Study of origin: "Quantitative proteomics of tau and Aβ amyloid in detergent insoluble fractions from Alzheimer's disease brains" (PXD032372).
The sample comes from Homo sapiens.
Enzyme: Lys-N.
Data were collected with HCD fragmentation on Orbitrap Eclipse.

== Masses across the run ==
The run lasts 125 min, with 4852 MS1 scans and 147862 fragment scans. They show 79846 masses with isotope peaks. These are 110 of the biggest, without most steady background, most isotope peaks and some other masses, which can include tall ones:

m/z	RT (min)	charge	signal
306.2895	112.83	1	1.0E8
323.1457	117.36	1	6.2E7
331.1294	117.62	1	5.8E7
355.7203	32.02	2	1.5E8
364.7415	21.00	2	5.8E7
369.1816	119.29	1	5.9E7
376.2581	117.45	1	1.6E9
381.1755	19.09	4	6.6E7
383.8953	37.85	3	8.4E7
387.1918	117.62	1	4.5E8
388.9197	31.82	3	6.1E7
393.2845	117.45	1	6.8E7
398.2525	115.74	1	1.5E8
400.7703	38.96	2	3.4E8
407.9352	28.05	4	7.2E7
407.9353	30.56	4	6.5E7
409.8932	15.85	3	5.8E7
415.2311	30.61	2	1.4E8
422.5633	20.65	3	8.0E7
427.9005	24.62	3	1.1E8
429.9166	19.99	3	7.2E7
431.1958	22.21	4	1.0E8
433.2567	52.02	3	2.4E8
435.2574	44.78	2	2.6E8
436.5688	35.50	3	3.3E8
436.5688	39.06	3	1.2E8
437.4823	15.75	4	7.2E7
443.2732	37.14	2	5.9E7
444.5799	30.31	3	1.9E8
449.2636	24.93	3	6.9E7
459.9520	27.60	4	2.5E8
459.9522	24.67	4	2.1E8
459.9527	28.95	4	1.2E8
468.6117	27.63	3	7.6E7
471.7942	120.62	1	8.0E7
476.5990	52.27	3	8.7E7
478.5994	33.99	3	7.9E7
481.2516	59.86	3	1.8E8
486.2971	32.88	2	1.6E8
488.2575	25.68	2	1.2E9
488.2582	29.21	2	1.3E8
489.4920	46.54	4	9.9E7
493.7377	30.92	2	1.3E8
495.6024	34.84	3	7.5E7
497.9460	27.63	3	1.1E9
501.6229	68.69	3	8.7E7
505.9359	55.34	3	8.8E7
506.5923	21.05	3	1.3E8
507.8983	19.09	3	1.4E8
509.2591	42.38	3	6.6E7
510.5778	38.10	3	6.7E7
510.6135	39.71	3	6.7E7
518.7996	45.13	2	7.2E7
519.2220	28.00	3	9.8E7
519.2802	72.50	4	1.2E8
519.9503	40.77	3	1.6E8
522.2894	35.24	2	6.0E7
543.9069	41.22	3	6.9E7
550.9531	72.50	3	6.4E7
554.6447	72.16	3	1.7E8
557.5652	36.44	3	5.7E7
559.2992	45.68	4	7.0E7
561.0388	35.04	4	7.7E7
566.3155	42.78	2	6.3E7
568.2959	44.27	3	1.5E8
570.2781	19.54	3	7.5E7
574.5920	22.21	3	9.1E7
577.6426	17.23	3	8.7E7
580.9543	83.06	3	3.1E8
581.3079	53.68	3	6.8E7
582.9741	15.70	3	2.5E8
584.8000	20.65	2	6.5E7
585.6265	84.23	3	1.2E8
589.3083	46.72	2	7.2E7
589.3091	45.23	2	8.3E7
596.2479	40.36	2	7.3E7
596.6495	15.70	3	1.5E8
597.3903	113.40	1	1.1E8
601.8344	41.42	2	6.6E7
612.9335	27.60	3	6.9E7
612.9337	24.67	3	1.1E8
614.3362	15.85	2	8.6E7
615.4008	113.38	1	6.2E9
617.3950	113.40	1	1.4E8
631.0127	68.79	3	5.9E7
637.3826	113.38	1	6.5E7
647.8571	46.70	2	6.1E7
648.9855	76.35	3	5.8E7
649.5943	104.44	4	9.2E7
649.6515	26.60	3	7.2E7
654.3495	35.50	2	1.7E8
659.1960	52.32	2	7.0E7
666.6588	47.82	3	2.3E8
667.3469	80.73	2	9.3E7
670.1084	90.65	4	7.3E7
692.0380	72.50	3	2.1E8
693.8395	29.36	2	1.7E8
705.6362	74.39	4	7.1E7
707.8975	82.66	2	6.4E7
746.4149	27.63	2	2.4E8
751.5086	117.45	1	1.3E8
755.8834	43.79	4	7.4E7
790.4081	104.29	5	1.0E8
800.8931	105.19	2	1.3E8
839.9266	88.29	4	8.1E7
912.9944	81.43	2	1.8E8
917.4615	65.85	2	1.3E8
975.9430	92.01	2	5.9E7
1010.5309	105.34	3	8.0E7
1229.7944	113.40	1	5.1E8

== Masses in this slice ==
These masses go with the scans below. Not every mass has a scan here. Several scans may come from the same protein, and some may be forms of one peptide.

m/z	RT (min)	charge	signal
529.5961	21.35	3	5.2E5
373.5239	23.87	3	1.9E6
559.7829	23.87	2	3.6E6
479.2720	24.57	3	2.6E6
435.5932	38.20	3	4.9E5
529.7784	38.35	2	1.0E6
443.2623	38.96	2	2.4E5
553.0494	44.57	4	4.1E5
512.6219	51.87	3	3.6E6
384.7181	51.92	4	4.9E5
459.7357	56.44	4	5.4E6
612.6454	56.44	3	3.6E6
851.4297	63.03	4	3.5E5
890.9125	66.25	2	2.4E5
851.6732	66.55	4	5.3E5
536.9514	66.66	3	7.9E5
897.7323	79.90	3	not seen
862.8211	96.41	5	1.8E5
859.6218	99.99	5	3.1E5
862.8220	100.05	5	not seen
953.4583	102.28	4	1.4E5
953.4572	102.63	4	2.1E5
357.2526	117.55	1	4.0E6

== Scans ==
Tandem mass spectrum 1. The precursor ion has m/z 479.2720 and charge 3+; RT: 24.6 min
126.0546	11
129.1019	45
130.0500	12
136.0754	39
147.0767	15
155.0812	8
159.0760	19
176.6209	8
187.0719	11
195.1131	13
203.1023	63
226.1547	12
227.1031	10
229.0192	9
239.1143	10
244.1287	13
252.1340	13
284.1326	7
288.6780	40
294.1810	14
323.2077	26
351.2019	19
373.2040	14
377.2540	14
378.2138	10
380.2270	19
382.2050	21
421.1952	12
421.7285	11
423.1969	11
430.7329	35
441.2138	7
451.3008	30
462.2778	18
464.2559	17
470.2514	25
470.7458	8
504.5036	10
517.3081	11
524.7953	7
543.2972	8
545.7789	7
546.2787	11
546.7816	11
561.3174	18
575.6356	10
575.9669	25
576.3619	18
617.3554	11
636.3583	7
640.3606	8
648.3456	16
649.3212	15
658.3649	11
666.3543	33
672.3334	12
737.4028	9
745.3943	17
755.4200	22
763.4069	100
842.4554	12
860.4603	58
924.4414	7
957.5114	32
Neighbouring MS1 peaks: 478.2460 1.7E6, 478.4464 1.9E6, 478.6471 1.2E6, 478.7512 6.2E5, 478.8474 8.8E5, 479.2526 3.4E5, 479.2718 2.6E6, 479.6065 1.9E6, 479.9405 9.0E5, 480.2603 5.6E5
Interpreted peaks: 203.10 = y2; 666.35 = y6; 763.41 = y7; 382.21 = y7²⁺; 860.46 = y8; 430.73 = y8²⁺; 957.51 = y9; 380.23 = b4; 288.68 = b6²⁺; 617.36 = b12²⁺; 423.20 = y4-H2O; 648.35 = y6-H2O; 649.32 = y6-NH3; 745.39 = y7-H2O; 373.20 = y7-H2O²⁺; 842.46 = y8-H2O; 421.73 = y8-H2O²⁺; 470.25 = y9-H2O²⁺; 470.75 = y9-NH3²⁺; 155.08 = GP internal; 195.11 = PP internal; 226.15 = PK internal; 239.11 = HT internal; 252.13 = GPP internal; 294.18 = PPV internal; 323.21 = PPK internal; 351.20 = GPPV internal; 517.31 = PPPPK internal; 658.36 = PPPKHT internal
Peptide: KGPPVPPPPKHTPS [0.99]
From: Myc box-dependent-interacting protein 1 (BIN1, O00499)

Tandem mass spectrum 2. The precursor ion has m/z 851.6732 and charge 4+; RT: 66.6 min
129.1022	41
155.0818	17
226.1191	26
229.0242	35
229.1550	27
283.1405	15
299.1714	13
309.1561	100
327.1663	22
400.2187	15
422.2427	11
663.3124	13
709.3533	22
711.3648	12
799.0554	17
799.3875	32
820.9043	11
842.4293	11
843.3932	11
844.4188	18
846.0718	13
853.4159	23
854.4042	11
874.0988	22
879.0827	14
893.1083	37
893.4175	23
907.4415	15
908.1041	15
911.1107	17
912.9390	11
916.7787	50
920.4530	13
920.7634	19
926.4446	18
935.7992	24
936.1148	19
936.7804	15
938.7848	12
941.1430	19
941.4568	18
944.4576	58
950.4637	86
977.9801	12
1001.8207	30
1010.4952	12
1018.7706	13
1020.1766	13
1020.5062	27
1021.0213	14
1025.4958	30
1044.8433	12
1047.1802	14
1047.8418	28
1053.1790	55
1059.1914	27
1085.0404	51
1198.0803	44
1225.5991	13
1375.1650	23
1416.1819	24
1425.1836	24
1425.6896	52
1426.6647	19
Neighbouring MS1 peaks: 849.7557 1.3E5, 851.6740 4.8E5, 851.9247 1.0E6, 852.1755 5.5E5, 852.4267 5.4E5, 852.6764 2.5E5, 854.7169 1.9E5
Interpreted peaks: 229.16 = y2; 400.22 = b4; 709.35 = b7; 853.42 = b9; 950.46 = b10; 1020.51 = b20²⁺; 1085.04 = b21²⁺; 1198.08 = b23²⁺; 799.06 = b23³⁺; 874.10 = b26³⁺; 893.11 = b27³⁺; 916.78 = b28³⁺; 1425.18 = b29²⁺; 1001.82 = b31³⁺; 1025.50 = b32³⁺; 1059.19 = b33³⁺; 1416.18 = b29-H2O²⁺; 226.12 = PAG internal; 283.14 = PAGG internal; 327.17 = SPAA internal; 799.39 = b23³⁺ isotope; 1425.69 = b29²⁺ isotope
Peptide: KSPSPPDGSPAATPEIRVN[+0.9840]HEPEPAGGATPGATLP [0.75]; or other [0.25]
From: Myc box-dependent-interacting protein 1 (BIN1, O00499), if the peptide is right

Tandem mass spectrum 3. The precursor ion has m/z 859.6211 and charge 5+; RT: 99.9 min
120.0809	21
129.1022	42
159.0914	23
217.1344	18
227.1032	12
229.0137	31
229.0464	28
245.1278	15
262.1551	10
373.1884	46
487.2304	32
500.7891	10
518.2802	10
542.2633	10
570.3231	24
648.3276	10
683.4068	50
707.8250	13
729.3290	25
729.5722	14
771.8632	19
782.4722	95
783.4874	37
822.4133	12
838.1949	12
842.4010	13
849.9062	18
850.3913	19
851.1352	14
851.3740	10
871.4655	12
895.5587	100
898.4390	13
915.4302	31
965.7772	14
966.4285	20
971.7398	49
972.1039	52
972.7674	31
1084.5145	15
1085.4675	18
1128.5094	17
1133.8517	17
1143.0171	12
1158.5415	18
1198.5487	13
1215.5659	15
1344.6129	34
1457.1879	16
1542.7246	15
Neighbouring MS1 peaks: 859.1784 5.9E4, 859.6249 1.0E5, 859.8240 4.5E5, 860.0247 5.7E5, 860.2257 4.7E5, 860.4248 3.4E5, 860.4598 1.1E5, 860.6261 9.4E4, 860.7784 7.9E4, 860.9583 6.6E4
Interpreted peaks: 518.28 = y4; 542.26 = y8²⁺; 1198.55 = y9; 707.83 = y11²⁺; 1542.72 = y12; 771.86 = y12²⁺; 849.91 = y14²⁺; 915.43 = y15²⁺; 648.33 = y16³⁺; 1215.57 = y20²⁺; 1133.85 = y28³⁺; 570.32 = b6; 683.41 = b7; 782.47 = b8; 895.56 = b9; 1084.51 = y18-H2O²⁺; 120.08 = b3-H2O²⁺; 217.13 = PF-CO internal; 227.10 = PE internal; 245.13 = PF internal; 373.19 = PFQ internal; 487.23 = PFQN internal; 159.09 = Imm-W
Peptide: KAGDVVLVIPFQNPEEQDEGWLMGVKESDWNQHKELE [0.90]
From: Myc box-dependent-interacting protein 1 (BIN1, O00499)

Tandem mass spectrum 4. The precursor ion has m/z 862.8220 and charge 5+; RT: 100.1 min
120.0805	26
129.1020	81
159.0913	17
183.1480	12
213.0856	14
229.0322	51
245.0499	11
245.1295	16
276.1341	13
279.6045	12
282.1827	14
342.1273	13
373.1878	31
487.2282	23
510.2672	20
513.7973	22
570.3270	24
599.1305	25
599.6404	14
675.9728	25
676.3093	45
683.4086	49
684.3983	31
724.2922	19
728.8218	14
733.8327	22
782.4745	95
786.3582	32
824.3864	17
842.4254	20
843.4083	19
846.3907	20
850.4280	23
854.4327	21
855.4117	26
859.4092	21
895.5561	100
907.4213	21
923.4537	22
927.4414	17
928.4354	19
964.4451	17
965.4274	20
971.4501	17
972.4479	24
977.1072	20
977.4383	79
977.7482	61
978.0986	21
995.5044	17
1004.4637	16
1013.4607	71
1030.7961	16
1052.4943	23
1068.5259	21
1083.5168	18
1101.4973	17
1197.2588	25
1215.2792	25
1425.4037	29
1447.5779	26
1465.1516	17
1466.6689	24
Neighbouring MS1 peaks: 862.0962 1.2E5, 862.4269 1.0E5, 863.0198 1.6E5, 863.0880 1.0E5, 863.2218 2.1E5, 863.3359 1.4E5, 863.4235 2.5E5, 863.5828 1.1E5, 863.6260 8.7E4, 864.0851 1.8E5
Against scan 3, the neutral mass is about 16.00 Da heavier. Shared peaks include scan 3's b6, b7, b8 and b9.
Interpreted peaks: 1083.52 = y8; 1101.50 = y18²⁺; 1465.15 = y24²⁺; 977.11 = y24³⁺; 570.33 = b6; 683.41 = b7; 782.47 = b8; 895.56 = b9; 971.45 = y16-NH3²⁺; 120.08 = b3-H2O²⁺; 859.41 = p-NH3⁵⁺; 373.19 = PFQ internal; 487.23 = PFQN internal; 159.09 = Imm-W
Peptide: KAGDVVLVIPFQNPEEQDEGWLM[+15.9949]GVKESDWNQHKELE [0.60]; or other [0.40]
From: Myc box-dependent-interacting protein 1 (BIN1, O00499), if the peptide is right

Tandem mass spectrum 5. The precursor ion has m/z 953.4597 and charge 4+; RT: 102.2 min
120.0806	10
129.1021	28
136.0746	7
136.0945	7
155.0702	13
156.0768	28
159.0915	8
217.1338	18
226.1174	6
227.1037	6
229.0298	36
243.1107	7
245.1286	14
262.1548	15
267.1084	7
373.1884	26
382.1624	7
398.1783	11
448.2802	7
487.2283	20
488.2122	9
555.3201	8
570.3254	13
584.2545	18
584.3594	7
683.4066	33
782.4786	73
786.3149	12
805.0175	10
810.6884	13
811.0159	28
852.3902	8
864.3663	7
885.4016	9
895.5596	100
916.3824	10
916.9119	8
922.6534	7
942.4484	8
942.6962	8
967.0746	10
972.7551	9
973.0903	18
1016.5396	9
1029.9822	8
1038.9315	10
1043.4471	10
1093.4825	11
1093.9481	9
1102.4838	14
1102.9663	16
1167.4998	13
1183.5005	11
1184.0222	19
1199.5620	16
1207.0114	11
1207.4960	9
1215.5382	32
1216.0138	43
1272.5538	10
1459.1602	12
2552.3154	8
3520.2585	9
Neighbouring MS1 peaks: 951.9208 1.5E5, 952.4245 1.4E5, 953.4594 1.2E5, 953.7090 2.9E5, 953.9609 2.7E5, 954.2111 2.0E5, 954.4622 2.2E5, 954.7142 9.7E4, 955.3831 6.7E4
Compared with scan 3, the neutral mass is about 483.26 Da lighter. Shared peaks include scan 3's b6, b7, b8 and b9. Moved by the same mass, divided by the ion's charge: that scan's y28³⁺ to 972.76 (y24³⁺ here).
Interpreted peaks: 156.08 = y1; 398.18 = y3; 584.25 = y4; 786.31 = y6; 1043.45 = y8; 1199.56 = y10; 487.23 = y12³⁺; 1102.48 = y18²⁺; 1215.54 = y20²⁺; 810.69 = y20³⁺; 1272.55 = y21²⁺; 972.76 = y24³⁺; 570.33 = b6; 683.41 = b7; 782.48 = b8; 895.56 = b9; 448.28 = b9²⁺; 267.11 = y2-NH3; 1093.48 = y18-H2O²⁺; 1093.95 = y18-NH3²⁺; 1207.01 = y20-NH3²⁺; 120.08 = b3-H2O²⁺; 217.13 = PF-CO internal; 227.10 = PE internal; 243.11 = QN internal; 245.13 = PF internal; 373.19 = PFQ internal; 159.09 = Imm-W; 811.02 = y20³⁺ isotope; 973.09 = y24³⁺ isotope
Peptide: KAGDVVLVIPFQNPEEQDEGWLM[+15.9949]GVKESDWNQH [0.90]
From: Myc box-dependent-interacting protein 1 (BIN1, O00499)

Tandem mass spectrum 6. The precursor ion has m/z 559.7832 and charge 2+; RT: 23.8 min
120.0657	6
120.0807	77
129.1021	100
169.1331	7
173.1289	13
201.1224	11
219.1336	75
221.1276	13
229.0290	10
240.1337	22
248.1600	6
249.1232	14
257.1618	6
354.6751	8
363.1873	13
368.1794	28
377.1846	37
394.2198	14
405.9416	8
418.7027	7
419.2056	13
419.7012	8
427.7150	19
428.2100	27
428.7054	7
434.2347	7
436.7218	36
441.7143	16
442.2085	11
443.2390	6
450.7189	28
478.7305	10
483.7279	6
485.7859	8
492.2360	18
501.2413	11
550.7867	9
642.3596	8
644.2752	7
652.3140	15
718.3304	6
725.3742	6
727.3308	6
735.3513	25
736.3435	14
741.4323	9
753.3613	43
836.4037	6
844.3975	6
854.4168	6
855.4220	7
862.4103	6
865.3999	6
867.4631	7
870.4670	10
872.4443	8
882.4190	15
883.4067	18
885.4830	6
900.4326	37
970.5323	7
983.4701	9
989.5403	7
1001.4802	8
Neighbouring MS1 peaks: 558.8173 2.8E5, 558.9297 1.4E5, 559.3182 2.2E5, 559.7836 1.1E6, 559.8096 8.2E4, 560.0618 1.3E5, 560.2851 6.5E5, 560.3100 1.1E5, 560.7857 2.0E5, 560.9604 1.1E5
Interpreted peaks: 219.13 = y2; 862.41 = y8; 257.16 = b2; 394.22 = b3; 652.31 = b6; 753.36 = b7; 377.18 = b7²⁺; 900.43 = b8; 450.72 = b8²⁺; 1001.48 = b9; 501.24 = b9²⁺; 201.12 = y2-H2O; 844.40 = y8-H2O; 240.13 = b2-NH3; 735.35 = b7-H2O; 736.34 = b7-NH3; 368.18 = b7-H2O²⁺; 882.42 = b8-H2O; 883.41 = b8-NH3; 441.71 = b8-H2O²⁺; 442.21 = b8-NH3²⁺; 983.47 = b9-H2O; 492.24 = b9-H2O²⁺; 221.13 = TF-CO internal; 249.12 = TF internal; 120.08 = Imm-F
Peptide: KQHGSNTFTV [0.99]
From: Myc box-dependent-interacting protein 1 (BIN1, O00499)

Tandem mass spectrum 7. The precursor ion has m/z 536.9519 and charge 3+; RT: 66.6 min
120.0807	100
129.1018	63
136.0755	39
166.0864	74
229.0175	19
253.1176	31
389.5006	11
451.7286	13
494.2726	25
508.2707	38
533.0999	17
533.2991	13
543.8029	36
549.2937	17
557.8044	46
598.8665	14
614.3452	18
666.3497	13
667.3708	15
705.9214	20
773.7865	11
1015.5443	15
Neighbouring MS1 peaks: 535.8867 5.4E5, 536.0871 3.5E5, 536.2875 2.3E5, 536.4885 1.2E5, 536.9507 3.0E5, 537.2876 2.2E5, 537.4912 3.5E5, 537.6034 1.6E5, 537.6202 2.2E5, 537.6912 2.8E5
Interpreted peaks: 166.09 = y1; 253.12 = y2; 451.73 = b7²⁺; 508.27 = b8²⁺; 557.80 = b9²⁺; 614.35 = b10²⁺; 549.29 = b9-NH3²⁺; 120.08 = Imm-F
Peptide: KTLQRDC[+57.0215]LVLESF [0.99]
From: Phosphatidylinositol 4-phosphate 5-kinase type-1 gamma (PIP5K1C, O60331)

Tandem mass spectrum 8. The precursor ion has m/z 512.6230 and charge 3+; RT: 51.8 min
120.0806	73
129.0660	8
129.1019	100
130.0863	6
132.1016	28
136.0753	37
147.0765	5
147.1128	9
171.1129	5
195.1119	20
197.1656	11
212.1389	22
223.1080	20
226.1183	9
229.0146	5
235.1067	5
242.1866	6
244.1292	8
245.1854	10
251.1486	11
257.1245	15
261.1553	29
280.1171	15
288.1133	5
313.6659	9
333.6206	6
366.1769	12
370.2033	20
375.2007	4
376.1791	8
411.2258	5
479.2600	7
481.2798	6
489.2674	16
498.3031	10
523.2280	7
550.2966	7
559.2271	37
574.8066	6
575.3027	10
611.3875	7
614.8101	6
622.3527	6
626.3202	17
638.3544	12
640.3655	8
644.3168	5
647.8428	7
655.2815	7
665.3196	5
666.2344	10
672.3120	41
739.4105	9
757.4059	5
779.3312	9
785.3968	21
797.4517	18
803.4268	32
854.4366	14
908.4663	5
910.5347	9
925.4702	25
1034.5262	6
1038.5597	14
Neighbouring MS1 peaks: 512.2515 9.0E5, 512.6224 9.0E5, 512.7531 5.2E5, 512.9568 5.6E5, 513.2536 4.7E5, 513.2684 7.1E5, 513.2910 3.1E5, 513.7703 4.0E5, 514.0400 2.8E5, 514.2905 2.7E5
Interpreted peaks: 147.11 = y1; 261.16 = y2; 376.18 = y3; 489.27 = y4; 626.32 = y5; 313.67 = y5²⁺; 739.41 = y6; 370.20 = y6²⁺; 854.44 = y7; 925.47 = y8; 1038.56 = y9; 647.84 = y12²⁺; 242.19 = b2; 498.30 = b5; 611.39 = b6; 797.45 = b8; 910.53 = b9; 638.35 = b12²⁺; 129.10 = y1-H2O; 130.09 = y1-NH3; 244.13 = y2-NH3; 574.81 = y10-H2O²⁺; 575.30 = y10-NH3²⁺; 481.28 = b5-NH3; 257.12 = GAQ internal; 366.18 = DLH internal; 479.26 = DLHL internal
Peptide: KLGAQLADLHLDNK [0.99]
From: Ketosamine-3-kinase (FN3KRP, Q9HA64)

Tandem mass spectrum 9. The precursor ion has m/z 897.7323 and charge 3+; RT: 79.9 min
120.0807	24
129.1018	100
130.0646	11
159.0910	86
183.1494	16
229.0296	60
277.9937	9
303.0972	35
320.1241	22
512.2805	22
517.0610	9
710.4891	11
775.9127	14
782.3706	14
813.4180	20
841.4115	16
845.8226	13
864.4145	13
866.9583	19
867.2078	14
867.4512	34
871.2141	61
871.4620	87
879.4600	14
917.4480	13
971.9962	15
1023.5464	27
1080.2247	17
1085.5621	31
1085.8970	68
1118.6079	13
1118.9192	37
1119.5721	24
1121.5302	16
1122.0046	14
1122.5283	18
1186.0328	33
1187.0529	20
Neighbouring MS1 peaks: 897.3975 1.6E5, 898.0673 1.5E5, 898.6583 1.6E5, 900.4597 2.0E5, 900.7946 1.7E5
Interpreted peaks: 320.12 = y2; 813.42 = b7; 1023.55 = b9; 512.28 = b9²⁺; 1186.03 = b21²⁺; 120.08 = Imm-F; 159.09 = Imm-W
Peptide: KLGNREDPLPQDSFEGVDEDEWD picked at isotope +1 [0.60]; or other [0.40]
From: Coronin-7 (CORO7, P57737), if the peptide is right

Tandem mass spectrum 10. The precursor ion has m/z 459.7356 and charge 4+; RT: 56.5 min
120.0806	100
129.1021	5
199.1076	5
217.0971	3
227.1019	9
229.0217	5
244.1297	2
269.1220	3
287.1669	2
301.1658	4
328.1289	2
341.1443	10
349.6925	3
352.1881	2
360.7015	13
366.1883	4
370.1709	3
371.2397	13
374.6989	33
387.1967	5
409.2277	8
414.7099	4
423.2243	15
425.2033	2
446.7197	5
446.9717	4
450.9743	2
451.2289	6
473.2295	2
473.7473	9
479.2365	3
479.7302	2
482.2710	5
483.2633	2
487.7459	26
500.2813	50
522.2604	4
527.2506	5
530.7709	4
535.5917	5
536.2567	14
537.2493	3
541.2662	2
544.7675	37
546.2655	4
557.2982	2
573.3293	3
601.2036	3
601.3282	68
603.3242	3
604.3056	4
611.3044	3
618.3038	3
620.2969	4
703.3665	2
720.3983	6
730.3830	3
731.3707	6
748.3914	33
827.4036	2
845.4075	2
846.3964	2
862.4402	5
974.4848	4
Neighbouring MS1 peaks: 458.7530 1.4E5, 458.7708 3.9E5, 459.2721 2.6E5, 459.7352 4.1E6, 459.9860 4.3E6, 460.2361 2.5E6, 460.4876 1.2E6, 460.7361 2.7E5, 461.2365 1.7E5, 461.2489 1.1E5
Interpreted peaks: 371.24 = y3; 500.28 = y4; 862.44 = y7; 601.33 = b5; 301.17 = b5²⁺; 748.39 = b6; 374.70 = b6²⁺; 423.22 = b7²⁺; 974.48 = b8; 487.75 = b8²⁺; 544.77 = b9²⁺; 618.30 = b10²⁺; 541.27 = b13³⁺; 482.27 = y4-H2O; 845.41 = y7-NH3; 730.38 = b6-H2O; 731.37 = b6-NH3; 366.19 = b6-NH3²⁺; 414.71 = b7-NH3²⁺; 479.24 = b8-NH3²⁺; 536.26 = b9-NH3²⁺; 573.33 = a5; 720.40 = a6; 199.11 = PE-CO internal; 227.10 = PE internal; 341.14 = PEN internal; 387.20 = TER internal; 473.23 = C[+57.0215]RGV internal; 120.08 = Imm-F
Peptide: KC[+57.0215]RGVFPENFTERVP [0.99]
From: Myc box-dependent-interacting protein 1 (BIN1, O00499)

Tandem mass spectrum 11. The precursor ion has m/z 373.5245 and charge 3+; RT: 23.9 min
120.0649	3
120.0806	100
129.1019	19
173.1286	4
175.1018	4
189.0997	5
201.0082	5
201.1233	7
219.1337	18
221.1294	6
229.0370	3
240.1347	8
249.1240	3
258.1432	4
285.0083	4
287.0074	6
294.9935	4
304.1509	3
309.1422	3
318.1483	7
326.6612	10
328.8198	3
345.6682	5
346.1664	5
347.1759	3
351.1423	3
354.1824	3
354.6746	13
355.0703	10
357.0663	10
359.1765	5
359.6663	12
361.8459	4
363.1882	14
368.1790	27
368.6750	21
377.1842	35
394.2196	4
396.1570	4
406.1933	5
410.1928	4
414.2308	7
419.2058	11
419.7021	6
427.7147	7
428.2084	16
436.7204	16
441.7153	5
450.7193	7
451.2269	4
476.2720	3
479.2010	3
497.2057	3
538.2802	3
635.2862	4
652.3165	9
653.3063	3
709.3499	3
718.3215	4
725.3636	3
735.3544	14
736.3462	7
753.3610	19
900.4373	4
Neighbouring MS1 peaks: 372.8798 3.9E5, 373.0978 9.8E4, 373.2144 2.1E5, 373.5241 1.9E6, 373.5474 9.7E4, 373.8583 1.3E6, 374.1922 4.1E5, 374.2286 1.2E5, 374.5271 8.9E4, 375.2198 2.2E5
The same neutral mass as scan 6, in a different charge state and at about the same time. The peaks in common include scan 6's b3, b6, b7, b7²⁺, b8, b8²⁺ and y2.
Interpreted peaks: 219.13 = y2; 394.22 = b3; 652.32 = b6; 326.66 = b6²⁺; 753.36 = b7; 377.18 = b7²⁺; 900.44 = b8; 450.72 = b8²⁺; 201.12 = y2-H2O; 240.13 = b2-NH3; 120.08 = b2-H2O²⁺; 189.10 = b3-NH3²⁺; 635.29 = b6-NH3; 318.15 = b6-NH3²⁺; 735.35 = b7-H2O; 368.18 = b7-H2O²⁺; 368.68 = b7-NH3²⁺; 441.72 = b8-H2O²⁺; 725.36 = a7; 221.13 = TF-CO internal; 249.12 = TF internal
Peptide: KQHGSNTFTV [0.99]
From: Myc box-dependent-interacting protein 1 (BIN1, O00499)

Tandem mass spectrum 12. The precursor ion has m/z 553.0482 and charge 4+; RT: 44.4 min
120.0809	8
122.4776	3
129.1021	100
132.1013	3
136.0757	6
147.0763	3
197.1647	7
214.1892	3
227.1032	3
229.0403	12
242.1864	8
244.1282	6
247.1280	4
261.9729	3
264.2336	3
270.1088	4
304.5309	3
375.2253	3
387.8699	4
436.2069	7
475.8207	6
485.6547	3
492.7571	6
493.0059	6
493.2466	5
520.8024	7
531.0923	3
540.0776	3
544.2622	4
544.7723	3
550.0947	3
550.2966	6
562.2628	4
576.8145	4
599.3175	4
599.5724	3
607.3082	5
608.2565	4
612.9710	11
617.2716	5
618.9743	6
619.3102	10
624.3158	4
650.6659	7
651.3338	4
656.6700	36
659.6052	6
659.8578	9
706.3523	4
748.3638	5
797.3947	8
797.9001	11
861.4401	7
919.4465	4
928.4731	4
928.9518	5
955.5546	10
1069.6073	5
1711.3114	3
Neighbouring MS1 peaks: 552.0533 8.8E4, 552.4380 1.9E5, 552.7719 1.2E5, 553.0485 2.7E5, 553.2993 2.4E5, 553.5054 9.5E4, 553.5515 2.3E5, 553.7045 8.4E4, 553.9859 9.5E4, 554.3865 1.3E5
Interpreted peaks: 132.10 = y1; 247.13 = y2; 375.23 = y3; 955.55 = y8; 1069.61 = y9; 624.32 = y17³⁺; 656.67 = y18³⁺; 242.19 = b2; 492.76 = b9²⁺; 619.31 = b12-NH3²⁺; 214.19 = a2; 270.11 = PGD internal
Peptide: KIPGDKC[+57.0215]QGGVNPVREVKDL [0.90]
From: Sortilin (SORT1, Q99523)

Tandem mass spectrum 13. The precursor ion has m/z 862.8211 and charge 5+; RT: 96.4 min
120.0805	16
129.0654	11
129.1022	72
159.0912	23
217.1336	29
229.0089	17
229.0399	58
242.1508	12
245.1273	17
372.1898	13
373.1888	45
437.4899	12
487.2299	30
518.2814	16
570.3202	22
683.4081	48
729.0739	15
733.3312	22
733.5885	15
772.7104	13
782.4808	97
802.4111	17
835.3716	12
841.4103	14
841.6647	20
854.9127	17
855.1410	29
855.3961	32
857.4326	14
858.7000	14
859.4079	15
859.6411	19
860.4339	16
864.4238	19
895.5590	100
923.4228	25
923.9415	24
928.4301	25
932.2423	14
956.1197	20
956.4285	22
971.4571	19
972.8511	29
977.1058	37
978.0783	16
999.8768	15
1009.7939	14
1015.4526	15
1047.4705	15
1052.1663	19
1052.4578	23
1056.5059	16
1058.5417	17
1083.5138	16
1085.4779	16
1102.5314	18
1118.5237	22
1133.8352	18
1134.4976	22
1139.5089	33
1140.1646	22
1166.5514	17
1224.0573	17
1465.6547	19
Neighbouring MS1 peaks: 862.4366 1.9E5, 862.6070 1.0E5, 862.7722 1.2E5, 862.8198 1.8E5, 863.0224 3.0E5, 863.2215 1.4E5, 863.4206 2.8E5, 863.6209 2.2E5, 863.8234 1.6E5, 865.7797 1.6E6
Compared with scan 3, this peptide measures about 16.00 Da heavier. Shared peaks include that scan's b6, b7, b8, b9 and y4. Shifted by that mass, divided by the ion's charge: scan 3's y15²⁺ to 923.42.
Interpreted peaks: 518.28 = y4; 1083.51 = y8; 923.42 = y15²⁺; 977.11 = y24³⁺; 372.19 = b4; 570.32 = b6; 683.41 = b7; 782.48 = b8; 895.56 = b9; 841.41 = y14-NH3²⁺; 971.46 = y16-NH3²⁺; 120.08 = b3-H2O²⁺; 859.41 = p-NH3⁵⁺; 373.19 = PFQ internal; 487.23 = PFQN internal; 159.09 = Imm-W
Peptide: KAGDVVLVIPFQNPEEQDEGWLM[+15.9949]GVKESDWNQHKELE [0.90]
From: Myc box-dependent-interacting protein 1 (BIN1, O00499)

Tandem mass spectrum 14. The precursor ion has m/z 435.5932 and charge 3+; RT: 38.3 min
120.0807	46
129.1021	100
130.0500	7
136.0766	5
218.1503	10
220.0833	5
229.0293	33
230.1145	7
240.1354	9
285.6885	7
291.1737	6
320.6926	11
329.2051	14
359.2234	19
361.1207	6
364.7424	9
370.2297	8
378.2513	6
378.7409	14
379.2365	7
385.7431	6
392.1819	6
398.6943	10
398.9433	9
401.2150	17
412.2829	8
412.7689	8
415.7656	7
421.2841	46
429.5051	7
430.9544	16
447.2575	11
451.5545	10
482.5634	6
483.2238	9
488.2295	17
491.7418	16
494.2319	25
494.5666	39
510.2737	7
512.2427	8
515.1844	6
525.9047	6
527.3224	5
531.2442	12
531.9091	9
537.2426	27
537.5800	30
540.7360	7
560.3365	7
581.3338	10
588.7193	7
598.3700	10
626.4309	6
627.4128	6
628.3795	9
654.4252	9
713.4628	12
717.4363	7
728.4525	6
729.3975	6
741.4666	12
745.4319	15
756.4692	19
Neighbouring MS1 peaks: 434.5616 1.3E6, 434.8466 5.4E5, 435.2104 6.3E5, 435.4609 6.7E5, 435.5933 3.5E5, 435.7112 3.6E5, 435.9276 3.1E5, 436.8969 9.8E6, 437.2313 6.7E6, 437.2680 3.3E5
Interpreted peaks: 218.15 = y2; 447.26 = y4; 560.34 = y5; 527.32 = b4; 598.37 = b5; 745.43 = b6; 581.33 = b5-NH3; 291.17 = b5-NH3²⁺; 717.44 = a6; 120.08 = Imm-F
Peptide: KRLEAFLTQKA [0.80]; or other [0.20]
From: Dual specificity mitogen-activated protein kinase kinase 2 (MAP2K2, P36507), if the peptide is right

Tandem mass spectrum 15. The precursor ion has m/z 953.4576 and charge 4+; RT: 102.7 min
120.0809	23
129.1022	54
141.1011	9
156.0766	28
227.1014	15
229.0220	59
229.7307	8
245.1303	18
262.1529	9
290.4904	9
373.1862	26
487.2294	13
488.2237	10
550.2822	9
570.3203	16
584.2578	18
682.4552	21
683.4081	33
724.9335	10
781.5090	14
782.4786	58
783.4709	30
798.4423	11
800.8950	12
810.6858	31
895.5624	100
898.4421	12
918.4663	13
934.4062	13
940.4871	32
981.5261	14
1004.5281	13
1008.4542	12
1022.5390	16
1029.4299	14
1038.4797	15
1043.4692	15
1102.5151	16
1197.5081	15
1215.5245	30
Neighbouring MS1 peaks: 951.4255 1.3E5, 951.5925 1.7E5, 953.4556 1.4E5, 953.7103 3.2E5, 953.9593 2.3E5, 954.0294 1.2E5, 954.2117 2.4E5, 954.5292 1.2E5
The same precursor as scan 5. Shared peaks include scan 5's b8, b9, y1, y4, y8, y12³⁺, y20²⁺ and y20³⁺.
Interpreted peaks: 156.08 = y1; 584.26 = y4; 1043.47 = y8; 487.23 = y12³⁺; 1215.52 = y20²⁺; 810.69 = y20³⁺; 570.32 = b6; 683.41 = b7; 782.48 = b8; 895.56 = b9; 1029.43 = y17-NH3²⁺; 120.08 = b3-H2O²⁺; 227.10 = PE internal; 245.13 = PF internal; 373.19 = PFQ internal
Peptide: KAGDVVLVIPFQNPEEQDEGWLM[+15.9949]GVKESDWNQH [0.90]
From: Myc box-dependent-interacting protein 1 (BIN1, O00499)

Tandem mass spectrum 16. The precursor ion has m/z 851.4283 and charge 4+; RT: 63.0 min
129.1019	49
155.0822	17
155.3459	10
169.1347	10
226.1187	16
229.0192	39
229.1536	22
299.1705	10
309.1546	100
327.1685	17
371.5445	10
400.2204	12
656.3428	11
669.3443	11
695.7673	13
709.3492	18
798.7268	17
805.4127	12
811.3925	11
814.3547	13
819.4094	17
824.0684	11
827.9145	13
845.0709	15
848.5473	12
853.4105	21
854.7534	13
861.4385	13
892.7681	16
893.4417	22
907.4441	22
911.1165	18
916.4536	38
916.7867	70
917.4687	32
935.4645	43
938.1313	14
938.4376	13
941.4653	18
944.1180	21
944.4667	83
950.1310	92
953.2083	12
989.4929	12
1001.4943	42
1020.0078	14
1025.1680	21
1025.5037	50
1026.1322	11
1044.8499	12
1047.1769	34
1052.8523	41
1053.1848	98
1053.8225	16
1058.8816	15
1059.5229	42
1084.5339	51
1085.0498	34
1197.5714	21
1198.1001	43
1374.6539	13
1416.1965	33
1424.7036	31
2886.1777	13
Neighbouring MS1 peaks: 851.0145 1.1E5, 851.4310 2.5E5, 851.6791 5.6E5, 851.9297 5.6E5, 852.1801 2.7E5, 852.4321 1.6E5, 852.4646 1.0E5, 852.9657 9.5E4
Interpreted peaks: 229.15 = y2; 400.22 = b4; 709.35 = b7; 853.41 = b9; 1020.01 = b20²⁺; 1084.53 = b21²⁺; 1197.57 = b23²⁺; 798.73 = b23³⁺; 854.75 = b25³⁺; 892.77 = b27³⁺; 916.45 = b28³⁺; 1424.70 = b29²⁺; 950.13 = b29³⁺; 1001.49 = b31³⁺; 1025.17 = b32³⁺; 1416.20 = b29-NH3²⁺; 226.12 = PAG internal; 916.79 = b28³⁺ isotope; 1025.50 = b32³⁺ isotope
Peptide: KSPSPPDGSPAATPEIRVNHEPEPAGGATPGATLP [0.90]
From: Myc box-dependent-interacting protein 1 (BIN1, O00499)

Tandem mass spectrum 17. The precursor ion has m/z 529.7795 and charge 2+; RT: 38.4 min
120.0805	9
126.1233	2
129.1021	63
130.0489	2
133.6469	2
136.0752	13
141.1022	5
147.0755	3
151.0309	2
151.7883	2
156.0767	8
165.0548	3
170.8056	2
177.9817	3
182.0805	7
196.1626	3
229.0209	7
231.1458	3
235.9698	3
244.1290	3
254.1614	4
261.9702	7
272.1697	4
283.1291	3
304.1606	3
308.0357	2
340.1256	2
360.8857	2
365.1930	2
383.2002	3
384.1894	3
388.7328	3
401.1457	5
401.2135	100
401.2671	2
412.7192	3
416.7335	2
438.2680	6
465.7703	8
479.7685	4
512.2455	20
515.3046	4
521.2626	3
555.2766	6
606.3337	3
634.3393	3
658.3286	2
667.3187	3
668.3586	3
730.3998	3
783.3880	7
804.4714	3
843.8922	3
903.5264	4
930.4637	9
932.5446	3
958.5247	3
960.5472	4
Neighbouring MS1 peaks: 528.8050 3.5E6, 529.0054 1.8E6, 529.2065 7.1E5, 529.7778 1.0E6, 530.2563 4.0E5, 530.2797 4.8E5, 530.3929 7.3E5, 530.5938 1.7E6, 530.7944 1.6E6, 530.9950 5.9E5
Interpreted peaks: 182.08 = y1; 283.13 = y2; 555.28 = y5; 668.36 = y6; 783.39 = y7; 930.46 = y8; 244.13 = b4-NH3²⁺; 521.26 = p-NH3²⁺; 120.08 = Imm-F; 136.08 = Imm-Y
Peptide: KFDLKGSTY [0.99]
From: Phosphatidylinositol 4-phosphate 5-kinase type-1 gamma (PIP5K1C, O60331)

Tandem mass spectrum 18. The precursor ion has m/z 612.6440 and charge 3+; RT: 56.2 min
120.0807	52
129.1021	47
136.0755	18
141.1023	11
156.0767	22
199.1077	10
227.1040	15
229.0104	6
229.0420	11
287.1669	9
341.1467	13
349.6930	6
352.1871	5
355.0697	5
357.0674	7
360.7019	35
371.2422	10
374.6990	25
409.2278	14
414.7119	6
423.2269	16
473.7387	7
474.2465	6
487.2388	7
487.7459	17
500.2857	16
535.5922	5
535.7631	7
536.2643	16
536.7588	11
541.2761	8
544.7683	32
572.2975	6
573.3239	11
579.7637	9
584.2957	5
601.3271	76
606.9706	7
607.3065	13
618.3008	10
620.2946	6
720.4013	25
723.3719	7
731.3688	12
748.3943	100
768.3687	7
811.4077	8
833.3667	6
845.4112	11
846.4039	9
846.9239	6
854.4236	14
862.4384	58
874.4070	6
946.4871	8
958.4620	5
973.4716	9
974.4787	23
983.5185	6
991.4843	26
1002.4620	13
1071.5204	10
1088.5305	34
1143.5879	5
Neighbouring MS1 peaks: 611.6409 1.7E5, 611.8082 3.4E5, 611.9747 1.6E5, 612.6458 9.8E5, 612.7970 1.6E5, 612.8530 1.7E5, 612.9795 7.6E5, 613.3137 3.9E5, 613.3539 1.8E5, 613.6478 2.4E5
Same neutral mass as scan 10, in a different charge state and at about the same time. Recurring here: scan 10's b7²⁺, b8, b8²⁺, b9²⁺, b10²⁺, y3, y4 and y7.
Interpreted peaks: 371.24 = y3; 500.29 = y4; 862.44 = y7; 991.48 = y8; 854.42 = y14²⁺; 601.33 = b5; 748.39 = b6; 374.70 = b6²⁺; 423.23 = b7²⁺; 974.48 = b8; 487.75 = b8²⁺; 1088.53 = b9; 544.77 = b9²⁺; 618.30 = b10²⁺; 811.41 = b13²⁺; 845.41 = y7-NH3; 973.47 = y8-H2O; 487.24 = y8-H2O²⁺; 584.30 = b5-NH3; 731.37 = b6-NH3; 414.71 = b7-NH3²⁺; 1071.52 = b9-NH3; 535.76 = b9-H2O²⁺; 536.26 = b9-NH3²⁺; 720.40 = a6; 946.49 = a8; 606.97 = p-NH3³⁺; 199.11 = PE-CO internal; 227.10 = PE internal; 341.15 = PEN internal; 120.08 = Imm-F; 607.31 = p-NH3³⁺ isotope
Peptide: KC[+57.0215]RGVFPENFTERVP [0.99]
From: Myc box-dependent-interacting protein 1 (BIN1, O00499)

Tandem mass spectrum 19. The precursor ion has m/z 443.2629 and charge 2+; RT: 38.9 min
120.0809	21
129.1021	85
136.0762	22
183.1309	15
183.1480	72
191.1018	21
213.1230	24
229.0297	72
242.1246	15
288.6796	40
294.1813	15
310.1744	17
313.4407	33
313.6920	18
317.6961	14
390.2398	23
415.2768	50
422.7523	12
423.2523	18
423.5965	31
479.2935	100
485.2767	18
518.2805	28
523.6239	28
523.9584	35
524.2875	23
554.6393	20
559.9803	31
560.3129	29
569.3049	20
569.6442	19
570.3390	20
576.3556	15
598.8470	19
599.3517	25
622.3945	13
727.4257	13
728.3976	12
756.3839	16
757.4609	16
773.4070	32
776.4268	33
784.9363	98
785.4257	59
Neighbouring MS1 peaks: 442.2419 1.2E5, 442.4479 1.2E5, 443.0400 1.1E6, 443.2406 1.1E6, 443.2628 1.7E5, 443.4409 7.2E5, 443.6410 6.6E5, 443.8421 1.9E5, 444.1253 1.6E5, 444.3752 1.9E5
Compared with scan 1, this peptide measures about 550.28 Da lighter. The peaks in common include that scan's b6²⁺. Shifted by that mass: scan 1's y7 to 213.12 (y2 here), y8 to 310.17 (y3 here).
Interpreted peaks: 213.12 = y2; 310.17 = y3; 479.29 = b5; 576.36 = b6; 288.68 = b6²⁺
Peptide: KGPPVPPPP [0.90]
From: Myc box-dependent-interacting protein 1 (BIN1, O00499)

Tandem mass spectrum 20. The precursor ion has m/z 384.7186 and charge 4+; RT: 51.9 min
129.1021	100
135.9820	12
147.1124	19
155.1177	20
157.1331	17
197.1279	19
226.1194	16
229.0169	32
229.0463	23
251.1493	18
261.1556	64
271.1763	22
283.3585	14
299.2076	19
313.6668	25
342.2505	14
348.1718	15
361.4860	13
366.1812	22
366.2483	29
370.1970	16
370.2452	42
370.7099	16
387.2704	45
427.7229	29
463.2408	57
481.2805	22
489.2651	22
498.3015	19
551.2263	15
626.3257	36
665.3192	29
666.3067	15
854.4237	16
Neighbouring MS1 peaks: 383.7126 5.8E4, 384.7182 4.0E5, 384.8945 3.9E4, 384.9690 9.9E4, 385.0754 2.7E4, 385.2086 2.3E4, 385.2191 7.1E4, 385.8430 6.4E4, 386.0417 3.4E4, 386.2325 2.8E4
Same neutral mass as scan 8, at another charge and at about the same time. Shared peaks include scan 8's b5, y1, y2, y4, y5 and y5²⁺.
Interpreted peaks: 147.11 = y1; 261.16 = y2; 489.27 = y4; 626.33 = y5; 313.67 = y5²⁺; 427.72 = y7²⁺; 463.24 = y8²⁺; 299.21 = b3; 370.25 = b4; 498.30 = b5; 129.10 = y1-H2O; 481.28 = b5-NH3; 342.25 = a4; 251.15 = LH internal
Peptide: KLGAQLADLHLDNK [0.99]
From: Ketosamine-3-kinase (FN3KRP, Q9HA64)

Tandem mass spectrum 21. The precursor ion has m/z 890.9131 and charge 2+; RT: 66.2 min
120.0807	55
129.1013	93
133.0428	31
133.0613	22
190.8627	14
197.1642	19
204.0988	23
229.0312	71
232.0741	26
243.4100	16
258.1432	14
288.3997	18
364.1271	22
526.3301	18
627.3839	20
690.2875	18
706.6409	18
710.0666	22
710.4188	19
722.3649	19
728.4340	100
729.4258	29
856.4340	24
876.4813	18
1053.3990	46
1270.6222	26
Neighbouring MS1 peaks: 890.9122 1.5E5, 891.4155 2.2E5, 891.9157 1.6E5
Interpreted peaks: 133.06 = y1; 204.10 = y2; 364.13 = y3; 1053.40 = y10; 526.33 = b5; 627.38 = b6; 728.43 = b7; 1270.62 = b13; 710.42 = b7-H2O; 232.07 = C[+57.0215]A internal; 120.08 = Imm-F; 133.04 = Imm-C(cam)
Peptide: KGLNLTTPGESDGFC[+57.0215]AN [0.90]
From: Coronin-7 (CORO7, P57737)

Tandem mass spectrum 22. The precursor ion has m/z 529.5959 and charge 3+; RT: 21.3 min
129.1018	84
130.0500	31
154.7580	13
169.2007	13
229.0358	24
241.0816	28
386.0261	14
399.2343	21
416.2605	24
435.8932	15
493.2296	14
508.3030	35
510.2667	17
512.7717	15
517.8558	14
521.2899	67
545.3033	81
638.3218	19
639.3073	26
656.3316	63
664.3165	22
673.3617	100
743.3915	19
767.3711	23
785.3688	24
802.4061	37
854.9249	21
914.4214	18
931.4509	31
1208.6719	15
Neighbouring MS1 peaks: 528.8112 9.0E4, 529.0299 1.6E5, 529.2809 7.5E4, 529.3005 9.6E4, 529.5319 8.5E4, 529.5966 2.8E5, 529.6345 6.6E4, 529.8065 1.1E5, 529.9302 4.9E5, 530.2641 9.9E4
Interpreted peaks: 416.26 = y3; 545.30 = y4; 673.36 = y5; 802.41 = y6; 931.45 = y7; 399.23 = b4; 656.33 = b6; 785.37 = b7; 914.42 = b8; 664.32 = b11²⁺; 130.05 = y1-NH3; 510.27 = b5-H2O; 638.32 = b6-H2O; 639.31 = b6-NH3; 767.37 = b7-H2O
Peptide: KAQAEQEEQERLQ [0.99]
From: MAP7 domain-containing protein 1 (MAP7D1, Q3KQU3)

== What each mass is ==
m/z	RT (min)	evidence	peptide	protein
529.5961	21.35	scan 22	KAQAEQEEQERLQ	MAP7D1
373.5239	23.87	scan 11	KQHGSNTFTV	BIN1
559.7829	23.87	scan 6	KQHGSNTFTV	BIN1
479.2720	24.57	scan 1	KGPPVPPPPKHTPS	BIN1
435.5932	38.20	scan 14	KRLEAFLTQKA (uncertain)	MAP2K2, if the peptide is right
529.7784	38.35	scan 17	KFDLKGSTY	PIP5K1C
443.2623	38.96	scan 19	KGPPVPPPP	BIN1
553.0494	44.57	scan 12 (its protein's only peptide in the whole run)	KIPGDKC[+57.0215]QGGVNPVREVKDL	SORT1 (rests on one peptide)
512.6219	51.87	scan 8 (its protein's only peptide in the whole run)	KLGAQLADLHLDNK	FN3KRP (rests on one peptide)
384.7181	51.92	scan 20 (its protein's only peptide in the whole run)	KLGAQLADLHLDNK	FN3KRP (rests on one peptide)
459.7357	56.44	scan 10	KC[+57.0215]RGVFPENFTERVP	BIN1
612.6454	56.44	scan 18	KC[+57.0215]RGVFPENFTERVP	BIN1
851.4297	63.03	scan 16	KSPSPPDGSPAATPEIRVNHEPEPAGGATPGATLP	BIN1
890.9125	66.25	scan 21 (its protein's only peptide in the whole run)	KGLNLTTPGESDGFC[+57.0215]AN	CORO7 (rests on one peptide)
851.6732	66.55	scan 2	KSPSPPDGSPAATPEIRVN[+0.9840]HEPEPAGGATPGATLP (uncertain)	BIN1, if the peptide is right
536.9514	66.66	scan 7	KTLQRDC[+57.0215]LVLESF	PIP5K1C
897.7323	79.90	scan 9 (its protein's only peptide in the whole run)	KLGNREDPLPQDSFEGVDEDEWD picked at isotope +1 (uncertain)	CORO7, if the peptide is right (rests on one peptide)
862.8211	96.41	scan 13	KAGDVVLVIPFQNPEEQDEGWLM[+15.9949]GVKESDWNQHKELE	BIN1
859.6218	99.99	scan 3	KAGDVVLVIPFQNPEEQDEGWLMGVKESDWNQHKELE	BIN1
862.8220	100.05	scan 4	KAGDVVLVIPFQNPEEQDEGWLM[+15.9949]GVKESDWNQHKELE (uncertain)	BIN1, if the peptide is right
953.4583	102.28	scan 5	KAGDVVLVIPFQNPEEQDEGWLM[+15.9949]GVKESDWNQH	BIN1
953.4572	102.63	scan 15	KAGDVVLVIPFQNPEEQDEGWLM[+15.9949]GVKESDWNQH	BIN1
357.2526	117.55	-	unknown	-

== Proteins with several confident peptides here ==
- Scans 1, 3, 5, 6, 10, 11, 13, 15, 16, 18 and 19: 7 peptides of Myc box-dependent-interacting protein 1 (BIN1, O00499). These scans cover residues 272-281, 295-329, 337-350 and 542-593 of its 593 residues. Scans 2 and 4 may belong here too.
- Scans 7 and 17: 2 peptides of Phosphatidylinositol 4-phosphate 5-kinase type-1 gamma (PIP5K1C, O60331). These scans cover residues 251-259 and 300-312 of its 668 residues.